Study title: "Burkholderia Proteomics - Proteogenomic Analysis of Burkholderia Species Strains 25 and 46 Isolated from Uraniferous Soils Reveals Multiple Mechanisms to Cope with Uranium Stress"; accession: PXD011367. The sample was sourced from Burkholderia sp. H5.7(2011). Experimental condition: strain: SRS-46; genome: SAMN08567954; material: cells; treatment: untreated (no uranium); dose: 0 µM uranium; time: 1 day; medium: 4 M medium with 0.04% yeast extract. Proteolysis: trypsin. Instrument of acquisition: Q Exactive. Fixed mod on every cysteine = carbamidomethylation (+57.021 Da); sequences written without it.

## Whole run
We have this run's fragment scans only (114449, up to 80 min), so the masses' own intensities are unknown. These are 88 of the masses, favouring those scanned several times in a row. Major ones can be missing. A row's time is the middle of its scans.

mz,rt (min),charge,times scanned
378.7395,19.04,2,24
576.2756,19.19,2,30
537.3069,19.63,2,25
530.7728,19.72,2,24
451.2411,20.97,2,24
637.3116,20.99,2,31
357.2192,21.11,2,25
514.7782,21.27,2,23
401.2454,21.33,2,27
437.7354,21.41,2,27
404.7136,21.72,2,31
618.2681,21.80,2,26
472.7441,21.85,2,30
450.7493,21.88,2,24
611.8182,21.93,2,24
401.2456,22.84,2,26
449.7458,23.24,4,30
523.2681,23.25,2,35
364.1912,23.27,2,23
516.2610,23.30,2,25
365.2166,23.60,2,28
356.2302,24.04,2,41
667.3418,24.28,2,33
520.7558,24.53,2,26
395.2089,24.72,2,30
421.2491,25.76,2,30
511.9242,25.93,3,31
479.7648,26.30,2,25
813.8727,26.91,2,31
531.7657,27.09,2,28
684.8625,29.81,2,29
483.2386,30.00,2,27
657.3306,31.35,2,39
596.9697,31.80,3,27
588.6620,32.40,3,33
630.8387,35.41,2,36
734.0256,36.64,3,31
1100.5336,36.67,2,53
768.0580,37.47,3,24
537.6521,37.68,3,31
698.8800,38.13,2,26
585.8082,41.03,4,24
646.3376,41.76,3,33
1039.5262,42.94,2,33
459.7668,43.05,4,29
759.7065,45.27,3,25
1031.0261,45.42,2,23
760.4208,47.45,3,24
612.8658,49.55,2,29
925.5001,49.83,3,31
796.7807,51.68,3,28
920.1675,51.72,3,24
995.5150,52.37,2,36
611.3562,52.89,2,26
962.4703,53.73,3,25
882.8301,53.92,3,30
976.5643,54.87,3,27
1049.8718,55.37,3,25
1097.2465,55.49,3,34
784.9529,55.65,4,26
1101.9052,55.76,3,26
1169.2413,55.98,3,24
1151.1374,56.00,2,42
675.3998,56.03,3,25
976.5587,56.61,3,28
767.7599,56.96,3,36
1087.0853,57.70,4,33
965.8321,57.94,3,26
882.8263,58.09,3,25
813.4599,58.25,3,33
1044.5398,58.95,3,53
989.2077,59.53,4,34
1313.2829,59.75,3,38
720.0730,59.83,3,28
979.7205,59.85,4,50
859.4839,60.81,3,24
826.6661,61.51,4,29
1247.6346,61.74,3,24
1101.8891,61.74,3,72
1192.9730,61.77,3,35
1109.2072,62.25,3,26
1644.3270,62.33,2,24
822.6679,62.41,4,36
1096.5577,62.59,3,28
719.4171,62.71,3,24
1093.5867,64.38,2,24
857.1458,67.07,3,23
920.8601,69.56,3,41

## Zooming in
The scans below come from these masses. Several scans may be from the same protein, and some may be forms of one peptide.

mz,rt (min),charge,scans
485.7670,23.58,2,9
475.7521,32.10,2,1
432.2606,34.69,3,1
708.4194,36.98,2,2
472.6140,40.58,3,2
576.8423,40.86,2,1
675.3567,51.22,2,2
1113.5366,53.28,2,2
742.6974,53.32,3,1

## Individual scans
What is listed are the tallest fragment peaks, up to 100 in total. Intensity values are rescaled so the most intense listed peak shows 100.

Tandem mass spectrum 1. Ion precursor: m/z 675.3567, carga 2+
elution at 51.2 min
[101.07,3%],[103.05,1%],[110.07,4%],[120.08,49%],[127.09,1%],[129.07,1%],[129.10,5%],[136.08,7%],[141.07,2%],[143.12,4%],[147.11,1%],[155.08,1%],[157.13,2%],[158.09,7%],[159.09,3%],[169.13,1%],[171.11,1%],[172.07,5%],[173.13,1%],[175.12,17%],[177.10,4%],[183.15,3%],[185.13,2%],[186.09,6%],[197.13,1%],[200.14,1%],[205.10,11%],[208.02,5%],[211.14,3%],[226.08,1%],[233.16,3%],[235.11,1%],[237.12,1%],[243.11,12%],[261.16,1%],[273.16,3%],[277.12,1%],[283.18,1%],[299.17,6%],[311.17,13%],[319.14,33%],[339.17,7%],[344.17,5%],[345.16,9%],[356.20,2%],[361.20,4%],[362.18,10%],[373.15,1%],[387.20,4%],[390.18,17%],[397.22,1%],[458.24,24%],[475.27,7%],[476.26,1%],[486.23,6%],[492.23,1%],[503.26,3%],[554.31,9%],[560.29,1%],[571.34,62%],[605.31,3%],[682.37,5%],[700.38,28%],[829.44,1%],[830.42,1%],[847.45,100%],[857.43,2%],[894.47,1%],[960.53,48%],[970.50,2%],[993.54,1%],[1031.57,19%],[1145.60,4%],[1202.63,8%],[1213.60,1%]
Top hit: FGNALFEPLWR
Assignment confidence: 0.99
Competing matches: nothing close
Assigned peaks: 175.12 -> y1, 361.20 -> y2, 571.34 -> y4, 700.38 -> y5, 847.45 -> y6, 960.53 -> y7, 1031.57 -> y8, 1145.60 -> y9, 1202.63 -> y10, 205.10 -> b2, 319.14 -> b3, 390.18 -> b4, 503.26 -> b5, 158.09 -> y1-NH3, 344.17 -> y2-NH3, 554.31 -> y4-NH3, 682.37 -> y5-H2O, 829.44 -> y6-H2O, 830.42 -> y6-NH3, 373.15 -> b4-NH3, 486.23 -> b5-NH3, 177.10 -> a2, 362.18 -> a4, 475.27 -> a5, 157.13 -> int AL-CO, 172.07 -> int GN, 183.15 -> int PL-CO, 185.13 -> int AL, 186.09 -> int NA, 211.14 -> int PL, 233.16 -> int LF-CO, 243.11 -> int GNA, 261.16 -> int LF, 277.12 -> int FE, 299.17 -> int NAL, 120.08 -> immonium F, 159.09 -> immonium W

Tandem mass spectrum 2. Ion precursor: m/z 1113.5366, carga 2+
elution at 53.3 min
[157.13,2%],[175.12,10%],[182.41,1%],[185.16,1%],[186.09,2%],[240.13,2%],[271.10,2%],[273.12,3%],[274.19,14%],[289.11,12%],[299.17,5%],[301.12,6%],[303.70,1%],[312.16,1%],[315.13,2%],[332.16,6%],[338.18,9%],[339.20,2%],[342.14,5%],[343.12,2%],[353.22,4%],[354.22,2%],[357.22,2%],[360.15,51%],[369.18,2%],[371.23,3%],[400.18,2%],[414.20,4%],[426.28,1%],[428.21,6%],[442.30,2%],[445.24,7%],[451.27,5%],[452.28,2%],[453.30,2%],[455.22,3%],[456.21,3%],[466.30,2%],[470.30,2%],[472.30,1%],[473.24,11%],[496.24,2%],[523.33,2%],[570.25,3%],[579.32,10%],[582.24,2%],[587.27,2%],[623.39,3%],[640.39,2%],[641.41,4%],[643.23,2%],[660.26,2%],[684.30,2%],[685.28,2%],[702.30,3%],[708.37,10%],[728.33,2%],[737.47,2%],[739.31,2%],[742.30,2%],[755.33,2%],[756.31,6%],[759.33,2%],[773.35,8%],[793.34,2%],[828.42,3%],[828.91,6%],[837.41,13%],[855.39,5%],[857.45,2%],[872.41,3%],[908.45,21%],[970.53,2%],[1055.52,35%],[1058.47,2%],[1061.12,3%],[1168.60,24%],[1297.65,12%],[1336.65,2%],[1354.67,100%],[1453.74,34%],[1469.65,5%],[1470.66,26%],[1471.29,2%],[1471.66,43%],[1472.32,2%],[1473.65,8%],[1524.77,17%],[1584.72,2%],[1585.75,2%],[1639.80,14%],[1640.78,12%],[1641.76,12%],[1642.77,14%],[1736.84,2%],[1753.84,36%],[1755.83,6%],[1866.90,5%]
Top hit: no peptide assigned

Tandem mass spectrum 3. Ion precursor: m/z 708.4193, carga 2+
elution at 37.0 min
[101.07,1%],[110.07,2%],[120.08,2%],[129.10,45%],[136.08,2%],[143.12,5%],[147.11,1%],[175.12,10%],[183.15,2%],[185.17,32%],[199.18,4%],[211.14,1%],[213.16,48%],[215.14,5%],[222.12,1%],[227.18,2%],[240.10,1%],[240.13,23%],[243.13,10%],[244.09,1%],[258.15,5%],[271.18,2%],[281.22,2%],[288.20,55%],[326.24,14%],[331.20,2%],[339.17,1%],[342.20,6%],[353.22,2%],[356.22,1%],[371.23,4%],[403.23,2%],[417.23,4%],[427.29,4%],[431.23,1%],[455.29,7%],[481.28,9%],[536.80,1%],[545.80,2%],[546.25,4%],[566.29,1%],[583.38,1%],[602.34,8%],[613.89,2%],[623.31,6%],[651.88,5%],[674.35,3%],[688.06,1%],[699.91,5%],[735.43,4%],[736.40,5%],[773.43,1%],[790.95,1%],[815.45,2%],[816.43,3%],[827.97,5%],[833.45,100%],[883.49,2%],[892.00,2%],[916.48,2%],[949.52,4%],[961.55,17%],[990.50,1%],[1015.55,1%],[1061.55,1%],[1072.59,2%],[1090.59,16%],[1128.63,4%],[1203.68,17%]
Top hit: IVLEKPLGYDLR
Assignment confidence: 0.99
Competing matches: nothing close
Assigned peaks: 175.12 -> y1, 288.20 -> y2, 403.23 -> y3, 566.29 -> y4, 623.31 -> y5, 736.40 -> y6, 833.45 -> y7, 417.23 -> y7²⁺, 961.55 -> y8, 481.28 -> y8²⁺, 1090.59 -> y9, 545.80 -> y9²⁺, 1203.68 -> y10, 602.34 -> y10²⁺, 651.88 -> y11²⁺, 213.16 -> b2, 326.24 -> b3, 455.29 -> b4, 583.38 -> b5, 1128.63 -> b10, 271.18 -> y2-NH3, 816.43 -> y7-NH3, 1072.59 -> y9-H2O, 536.80 -> y9-H2O²⁺, 185.17 -> a2, 427.29 -> a4, 183.15 -> int PL-CO, 211.14 -> int PL, 215.14 -> int LE-CO, 240.13 -> int EK-H2O, 243.13 -> int LE, 258.15 -> int EK, 342.20 -> int VLE, 353.22 -> int LEK-H2O, 371.23 -> int LEK, 431.23 -> int PLGY, 546.25 -> int PLGYD, 136.08 -> immonium Y

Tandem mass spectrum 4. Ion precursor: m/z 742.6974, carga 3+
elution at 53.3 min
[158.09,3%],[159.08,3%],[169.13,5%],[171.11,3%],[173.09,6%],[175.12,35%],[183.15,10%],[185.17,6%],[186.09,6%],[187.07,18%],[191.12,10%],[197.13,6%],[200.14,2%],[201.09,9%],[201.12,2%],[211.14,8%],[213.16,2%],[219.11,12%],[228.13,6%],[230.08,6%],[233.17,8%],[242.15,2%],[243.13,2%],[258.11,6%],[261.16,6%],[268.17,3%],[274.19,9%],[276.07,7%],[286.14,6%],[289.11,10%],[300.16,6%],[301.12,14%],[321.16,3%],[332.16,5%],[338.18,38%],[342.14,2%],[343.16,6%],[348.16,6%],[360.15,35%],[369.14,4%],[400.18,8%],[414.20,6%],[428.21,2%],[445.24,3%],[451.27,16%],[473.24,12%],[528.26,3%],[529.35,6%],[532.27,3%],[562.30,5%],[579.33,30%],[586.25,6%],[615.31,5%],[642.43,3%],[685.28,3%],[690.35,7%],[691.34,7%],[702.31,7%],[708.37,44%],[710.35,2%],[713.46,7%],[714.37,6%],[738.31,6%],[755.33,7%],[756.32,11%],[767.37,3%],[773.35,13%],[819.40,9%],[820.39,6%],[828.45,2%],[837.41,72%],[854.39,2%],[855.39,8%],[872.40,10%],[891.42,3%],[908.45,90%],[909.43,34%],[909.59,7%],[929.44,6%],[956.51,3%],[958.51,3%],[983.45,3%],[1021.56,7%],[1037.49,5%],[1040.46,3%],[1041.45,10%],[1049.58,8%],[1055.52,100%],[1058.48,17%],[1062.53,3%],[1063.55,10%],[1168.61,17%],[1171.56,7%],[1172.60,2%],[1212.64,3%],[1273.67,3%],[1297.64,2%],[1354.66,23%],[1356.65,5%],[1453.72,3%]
Top hit: unknown

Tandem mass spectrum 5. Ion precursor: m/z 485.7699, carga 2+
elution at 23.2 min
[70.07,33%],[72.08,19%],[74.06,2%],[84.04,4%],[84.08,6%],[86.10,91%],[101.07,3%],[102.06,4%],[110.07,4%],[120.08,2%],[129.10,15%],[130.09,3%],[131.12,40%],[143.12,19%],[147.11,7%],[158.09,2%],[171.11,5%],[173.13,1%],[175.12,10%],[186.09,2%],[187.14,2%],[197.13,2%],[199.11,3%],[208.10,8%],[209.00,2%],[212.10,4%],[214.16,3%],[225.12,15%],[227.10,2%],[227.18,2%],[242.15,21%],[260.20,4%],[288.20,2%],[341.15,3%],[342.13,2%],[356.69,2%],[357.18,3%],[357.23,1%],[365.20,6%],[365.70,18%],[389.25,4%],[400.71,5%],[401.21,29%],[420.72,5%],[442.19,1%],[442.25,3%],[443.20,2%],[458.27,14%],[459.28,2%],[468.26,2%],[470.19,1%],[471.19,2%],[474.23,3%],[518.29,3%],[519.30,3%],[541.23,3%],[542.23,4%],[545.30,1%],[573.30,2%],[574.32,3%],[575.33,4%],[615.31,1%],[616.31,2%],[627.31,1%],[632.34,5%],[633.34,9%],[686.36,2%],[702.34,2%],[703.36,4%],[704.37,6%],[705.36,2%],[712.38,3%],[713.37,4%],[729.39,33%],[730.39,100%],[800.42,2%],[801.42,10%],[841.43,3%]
Top hit: LQPNETIR
Assignment confidence: 0.95
Competing matches: nothing close
Assigned peaks: 175.12 -> y1, 288.20 -> y2, 389.25 -> y3, 518.29 -> y4, 632.34 -> y5, 729.39 -> y6, 365.20 -> y6²⁺, 242.15 -> b2, 158.09 -> y1-NH3, 615.31 -> y5-NH3, 356.69 -> y6-NH3²⁺, 225.12 -> b2-NH3, 214.16 -> a2, 341.15 -> int PNE, 70.07 -> immonium P, 74.06 -> immonium T, 84.04 -> immonium E-H2O, 86.10 -> immonium L/I, 101.07 -> immonium Q, 102.06 -> immonium E

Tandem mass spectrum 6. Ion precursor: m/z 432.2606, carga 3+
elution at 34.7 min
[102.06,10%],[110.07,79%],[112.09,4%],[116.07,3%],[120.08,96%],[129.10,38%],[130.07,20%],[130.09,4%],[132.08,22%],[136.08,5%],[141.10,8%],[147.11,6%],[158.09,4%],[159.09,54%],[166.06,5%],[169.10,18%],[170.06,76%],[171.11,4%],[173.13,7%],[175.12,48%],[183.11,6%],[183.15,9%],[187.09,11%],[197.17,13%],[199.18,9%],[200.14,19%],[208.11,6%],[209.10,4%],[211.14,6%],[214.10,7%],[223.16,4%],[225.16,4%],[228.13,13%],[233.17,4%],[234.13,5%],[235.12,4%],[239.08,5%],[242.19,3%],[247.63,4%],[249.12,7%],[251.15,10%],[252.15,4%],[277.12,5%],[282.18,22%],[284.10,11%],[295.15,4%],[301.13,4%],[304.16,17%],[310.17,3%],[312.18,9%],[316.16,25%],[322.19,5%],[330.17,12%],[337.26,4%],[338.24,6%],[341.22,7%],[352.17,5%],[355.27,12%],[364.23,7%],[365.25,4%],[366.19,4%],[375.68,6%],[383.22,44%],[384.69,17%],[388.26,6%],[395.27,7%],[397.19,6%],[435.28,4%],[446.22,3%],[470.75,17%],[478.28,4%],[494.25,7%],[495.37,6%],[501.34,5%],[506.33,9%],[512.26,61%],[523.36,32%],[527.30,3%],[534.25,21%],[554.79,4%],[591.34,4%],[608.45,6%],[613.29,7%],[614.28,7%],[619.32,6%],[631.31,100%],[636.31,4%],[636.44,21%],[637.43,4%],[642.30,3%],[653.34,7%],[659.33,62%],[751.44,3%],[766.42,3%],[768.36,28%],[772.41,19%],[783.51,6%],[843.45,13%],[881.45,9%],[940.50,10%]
Top hit: KILPALFEAHR
Assignment confidence: 0.99
Competing matches: nothing close
Assigned peaks: 175.12 -> y1, 312.18 -> y2, 383.22 -> y3, 512.26 -> y4, 659.33 -> y5, 330.17 -> y5²⁺, 772.41 -> y6, 843.45 -> y7, 940.50 -> y8, 470.75 -> y8²⁺, 527.30 -> y9²⁺, 242.19 -> b2, 355.27 -> b3, 523.36 -> b5, 636.44 -> b6, 783.51 -> b7, 158.09 -> y1-NH3, 295.15 -> y2-NH3, 366.19 -> y3-NH3, 494.25 -> y4-H2O, 247.63 -> y4-H2O²⁺, 642.30 -> y5-NH3, 225.16 -> b2-NH3, 337.26 -> b3-H2O, 338.24 -> b3-NH3, 506.33 -> b5-NH3, 495.37 -> a5, 608.45 -> a6, 141.10 -> int PA-CO, 169.10 -> int PA, 183.15 -> int LP-CO, 209.10 -> int AH, 211.14 -> int LP, 249.12 -> int FE-CO, 277.12 -> int FE, 282.18 -> int LPA, 395.27 -> int ILPA, 102.06 -> immonium E, 110.07 -> immonium H, 112.09 -> immonium R-NH3, 120.08 -> immonium F
Probable second peptide in the scan: WNLLHPTEER, charge 3, m/z 432.22; its peaks: 301.13 -> b2, 304.16 -> y2, 534.25 -> y4, 631.31 -> y5, 768.36 -> y6, 881.45 -> y7

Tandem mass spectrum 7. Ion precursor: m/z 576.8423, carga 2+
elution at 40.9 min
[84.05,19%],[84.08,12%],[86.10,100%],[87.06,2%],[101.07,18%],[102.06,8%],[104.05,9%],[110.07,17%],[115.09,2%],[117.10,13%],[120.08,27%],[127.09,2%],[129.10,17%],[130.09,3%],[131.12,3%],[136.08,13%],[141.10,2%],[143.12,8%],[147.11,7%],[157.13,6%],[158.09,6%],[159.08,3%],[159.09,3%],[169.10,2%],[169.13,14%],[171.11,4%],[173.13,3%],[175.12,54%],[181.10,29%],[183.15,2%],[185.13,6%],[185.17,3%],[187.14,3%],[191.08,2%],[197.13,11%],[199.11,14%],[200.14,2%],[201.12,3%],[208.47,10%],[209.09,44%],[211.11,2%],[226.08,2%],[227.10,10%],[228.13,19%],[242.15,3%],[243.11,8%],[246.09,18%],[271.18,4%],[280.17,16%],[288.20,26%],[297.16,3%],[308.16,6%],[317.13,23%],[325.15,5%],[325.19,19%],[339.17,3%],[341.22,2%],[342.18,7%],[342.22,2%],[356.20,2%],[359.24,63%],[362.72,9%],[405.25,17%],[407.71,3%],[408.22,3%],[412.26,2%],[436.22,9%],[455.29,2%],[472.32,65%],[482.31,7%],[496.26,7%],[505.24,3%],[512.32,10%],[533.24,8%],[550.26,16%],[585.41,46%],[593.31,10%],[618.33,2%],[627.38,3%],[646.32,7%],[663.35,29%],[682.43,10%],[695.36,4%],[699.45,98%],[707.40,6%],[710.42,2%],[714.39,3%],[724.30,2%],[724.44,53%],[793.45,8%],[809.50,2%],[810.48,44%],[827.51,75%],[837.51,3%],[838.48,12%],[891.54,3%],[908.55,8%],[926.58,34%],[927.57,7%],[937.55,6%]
Top hit: EPVQNLLALR
Assignment confidence: 0.99
Competing matches: nothing close
Assigned peaks: 175.12 -> y1, 288.20 -> y2, 359.24 -> y3, 472.32 -> y4, 585.41 -> y5, 699.45 -> y6, 827.51 -> y7, 926.58 -> y8, 512.32 -> y9²⁺, 227.10 -> b2, 158.09 -> y1-NH3, 271.18 -> y2-NH3, 342.22 -> y3-NH3, 455.29 -> y4-NH3, 810.48 -> y7-NH3, 209.09 -> b2-H2O, 308.16 -> b3-H2O, 436.22 -> b4-H2O, 550.26 -> b5-H2O, 663.35 -> b6-H2O, 102.06 -> a1, 199.11 -> a2, 157.13 -> int LA-CO, 169.13 -> int PV-CO, 185.13 -> int LA, 197.13 -> int PV, 200.14 -> int VQ-CO, 228.13 -> int VQ, 243.11 -> int QN, 325.19 -> int PVQ, 341.22 -> int NLL, 342.18 -> int VQN, 356.20 -> int QNL, 84.05 -> immonium E-H2O, 86.10 -> immonium L/I, 87.06 -> immonium N, 101.07 -> immonium Q
Probable second peptide in the scan: MNALPPLLER, charge 2, m/z 577.32; its peaks: 246.09 -> b2, 317.13 -> b3, 627.38 -> y5, 724.44 -> y6, 908.55 -> y8

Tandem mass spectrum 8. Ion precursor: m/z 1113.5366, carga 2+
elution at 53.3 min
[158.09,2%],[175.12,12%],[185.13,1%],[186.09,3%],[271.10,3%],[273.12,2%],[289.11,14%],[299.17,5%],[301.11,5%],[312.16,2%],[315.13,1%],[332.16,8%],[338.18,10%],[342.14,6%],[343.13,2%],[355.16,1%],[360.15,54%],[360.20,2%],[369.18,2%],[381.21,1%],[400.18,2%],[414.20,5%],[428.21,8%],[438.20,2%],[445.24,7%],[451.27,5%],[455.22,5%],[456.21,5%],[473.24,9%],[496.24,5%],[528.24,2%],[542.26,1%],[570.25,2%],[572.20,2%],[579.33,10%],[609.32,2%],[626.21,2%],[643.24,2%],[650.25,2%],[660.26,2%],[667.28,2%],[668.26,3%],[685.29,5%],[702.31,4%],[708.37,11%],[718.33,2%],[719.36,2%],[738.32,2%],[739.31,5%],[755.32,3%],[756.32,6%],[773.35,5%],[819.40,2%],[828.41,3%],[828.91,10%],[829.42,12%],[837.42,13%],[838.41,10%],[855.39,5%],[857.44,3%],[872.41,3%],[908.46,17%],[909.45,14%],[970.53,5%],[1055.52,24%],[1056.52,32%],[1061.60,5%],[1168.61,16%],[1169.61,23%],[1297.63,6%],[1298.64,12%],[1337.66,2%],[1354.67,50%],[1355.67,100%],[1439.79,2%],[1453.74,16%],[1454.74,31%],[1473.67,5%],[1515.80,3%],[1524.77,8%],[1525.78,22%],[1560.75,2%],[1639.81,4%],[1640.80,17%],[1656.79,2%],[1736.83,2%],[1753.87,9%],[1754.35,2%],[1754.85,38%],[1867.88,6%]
Top hit: unidentified

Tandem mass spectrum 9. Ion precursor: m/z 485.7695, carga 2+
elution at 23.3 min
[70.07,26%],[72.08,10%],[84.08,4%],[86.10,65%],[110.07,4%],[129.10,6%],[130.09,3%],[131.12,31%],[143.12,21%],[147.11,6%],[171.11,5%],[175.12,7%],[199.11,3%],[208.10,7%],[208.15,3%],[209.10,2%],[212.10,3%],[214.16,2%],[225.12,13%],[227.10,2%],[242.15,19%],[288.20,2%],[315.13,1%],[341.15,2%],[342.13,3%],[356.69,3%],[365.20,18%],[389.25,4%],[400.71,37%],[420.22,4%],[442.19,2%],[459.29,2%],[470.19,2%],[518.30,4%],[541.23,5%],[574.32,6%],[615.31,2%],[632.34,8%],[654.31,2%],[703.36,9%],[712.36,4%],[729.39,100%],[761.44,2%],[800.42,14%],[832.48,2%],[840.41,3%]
Same precursor as scan 5 and at about the same time. Recurring here: scan 5's b2, y1, y2, y3, y4, y5, y6 and y6²⁺.
Top hit: LQPNETIR
Assignment confidence: 0.98
Competing matches: nothing close
Assigned peaks: 175.12 -> y1, 288.20 -> y2, 389.25 -> y3, 518.30 -> y4, 632.34 -> y5, 729.39 -> y6, 365.20 -> y6²⁺, 242.15 -> b2, 615.31 -> y5-NH3, 712.36 -> y6-NH3, 356.69 -> y6-NH3²⁺, 840.41 -> y7-NH3, 420.22 -> y7-H2O²⁺, 225.12 -> b2-NH3, 214.16 -> a2, 212.10 -> int PN, 341.15 -> int PNE, 442.19 -> int PNET, 70.07 -> immonium P, 86.10 -> immonium L/I

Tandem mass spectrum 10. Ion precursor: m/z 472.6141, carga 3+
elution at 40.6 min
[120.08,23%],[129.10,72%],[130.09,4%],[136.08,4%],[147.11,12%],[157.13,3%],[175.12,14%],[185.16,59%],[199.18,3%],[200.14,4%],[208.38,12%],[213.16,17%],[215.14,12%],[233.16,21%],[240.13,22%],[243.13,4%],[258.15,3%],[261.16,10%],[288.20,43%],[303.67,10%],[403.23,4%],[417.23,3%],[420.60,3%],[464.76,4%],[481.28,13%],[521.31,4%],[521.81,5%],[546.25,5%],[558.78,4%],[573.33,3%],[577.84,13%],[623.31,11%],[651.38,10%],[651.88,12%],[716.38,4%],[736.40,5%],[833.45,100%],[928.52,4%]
Same neutral mass as scan 3, in a different charge state, but 4 min later. Recurring here: that scan's y2, y3, y5, y6, y7, y7²⁺, y8²⁺ and y11²⁺.
Top hit: IVLEKPLGYDLR
Assignment confidence: 0.99
Competing matches: nothing close
Assigned peaks: 175.12 -> y1, 288.20 -> y2, 403.23 -> y3, 623.31 -> y5, 736.40 -> y6, 833.45 -> y7, 417.23 -> y7²⁺, 481.28 -> y8²⁺, 651.88 -> y11²⁺, 213.16 -> b2, 185.16 -> a2, 215.14 -> int LE-CO, 240.13 -> int EK-H2O, 243.13 -> int LE, 258.15 -> int EK, 546.25 -> int PLGYD, 136.08 -> immonium Y

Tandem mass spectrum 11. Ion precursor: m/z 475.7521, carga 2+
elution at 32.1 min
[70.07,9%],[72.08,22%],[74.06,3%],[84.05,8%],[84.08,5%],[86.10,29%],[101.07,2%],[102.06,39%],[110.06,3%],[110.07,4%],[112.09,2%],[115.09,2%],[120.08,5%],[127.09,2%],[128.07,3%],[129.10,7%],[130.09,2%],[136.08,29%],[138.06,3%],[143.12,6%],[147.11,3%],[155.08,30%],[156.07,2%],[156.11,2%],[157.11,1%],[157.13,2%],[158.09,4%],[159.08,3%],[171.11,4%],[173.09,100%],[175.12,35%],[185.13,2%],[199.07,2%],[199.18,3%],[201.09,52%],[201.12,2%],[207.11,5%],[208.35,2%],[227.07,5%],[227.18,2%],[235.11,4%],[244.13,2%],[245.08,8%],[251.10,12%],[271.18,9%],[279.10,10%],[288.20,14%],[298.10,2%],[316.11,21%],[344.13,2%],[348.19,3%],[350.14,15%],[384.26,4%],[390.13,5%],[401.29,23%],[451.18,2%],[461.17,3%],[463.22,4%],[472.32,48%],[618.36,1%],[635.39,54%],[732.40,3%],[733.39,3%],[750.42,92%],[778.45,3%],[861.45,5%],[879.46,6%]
Top hit: AEDYALLR
Assignment confidence: 0.99
Competing matches: nothing close
Assigned peaks: 175.12 -> y1, 288.20 -> y2, 401.29 -> y3, 472.32 -> y4, 635.39 -> y5, 750.42 -> y6, 879.46 -> y7, 201.09 -> b2, 316.11 -> b3, 157.11 -> y1-H2O, 158.09 -> y1-NH3, 271.18 -> y2-NH3, 384.26 -> y3-NH3, 618.36 -> y5-NH3, 732.40 -> y6-H2O, 733.39 -> y6-NH3, 861.45 -> y7-H2O, 298.10 -> b3-H2O, 461.17 -> b4-H2O, 173.09 -> a2, 157.13 -> int AL-CO, 185.13 -> int AL, 199.18 -> int LL-CO, 207.11 -> int YA-CO, 227.07 -> int ED-H2O, 227.18 -> int LL, 235.11 -> int YA, 245.08 -> int ED, 251.10 -> int DY-CO, 279.10 -> int DY, 348.19 -> int YAL, 350.14 -> int DYA, 463.22 -> int DYAL, 84.05 -> immonium E-H2O, 86.10 -> immonium L/I, 102.06 -> immonium E, 112.09 -> immonium R-NH3, 136.08 -> immonium Y

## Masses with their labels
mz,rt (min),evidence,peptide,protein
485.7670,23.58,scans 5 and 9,LQPNETIR,zwf
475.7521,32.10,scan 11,AEDYALLR,zwf
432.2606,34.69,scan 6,KILPALFEAHR,zwf
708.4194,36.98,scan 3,IVLEKPLGYDLR,zwf
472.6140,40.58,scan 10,IVLEKPLGYDLR,zwf
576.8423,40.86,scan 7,EPVQNLLALR,zwf
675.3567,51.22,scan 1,FGNALFEPLWR,zwf
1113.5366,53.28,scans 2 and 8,unassigned,-
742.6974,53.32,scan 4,unassigned,-

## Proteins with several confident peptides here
- Scans 1, 3, 5, 6, 7, 9, 10 and 11: 6 peptides of Glucose-6-phosphate 1-dehydrogenase (zwf, A0AAW3NLI4, Burkholderia ubonensis). These scans cover residues 22-32, 97-104, 143-154, 182-202 and 376-383 of its 489 residues.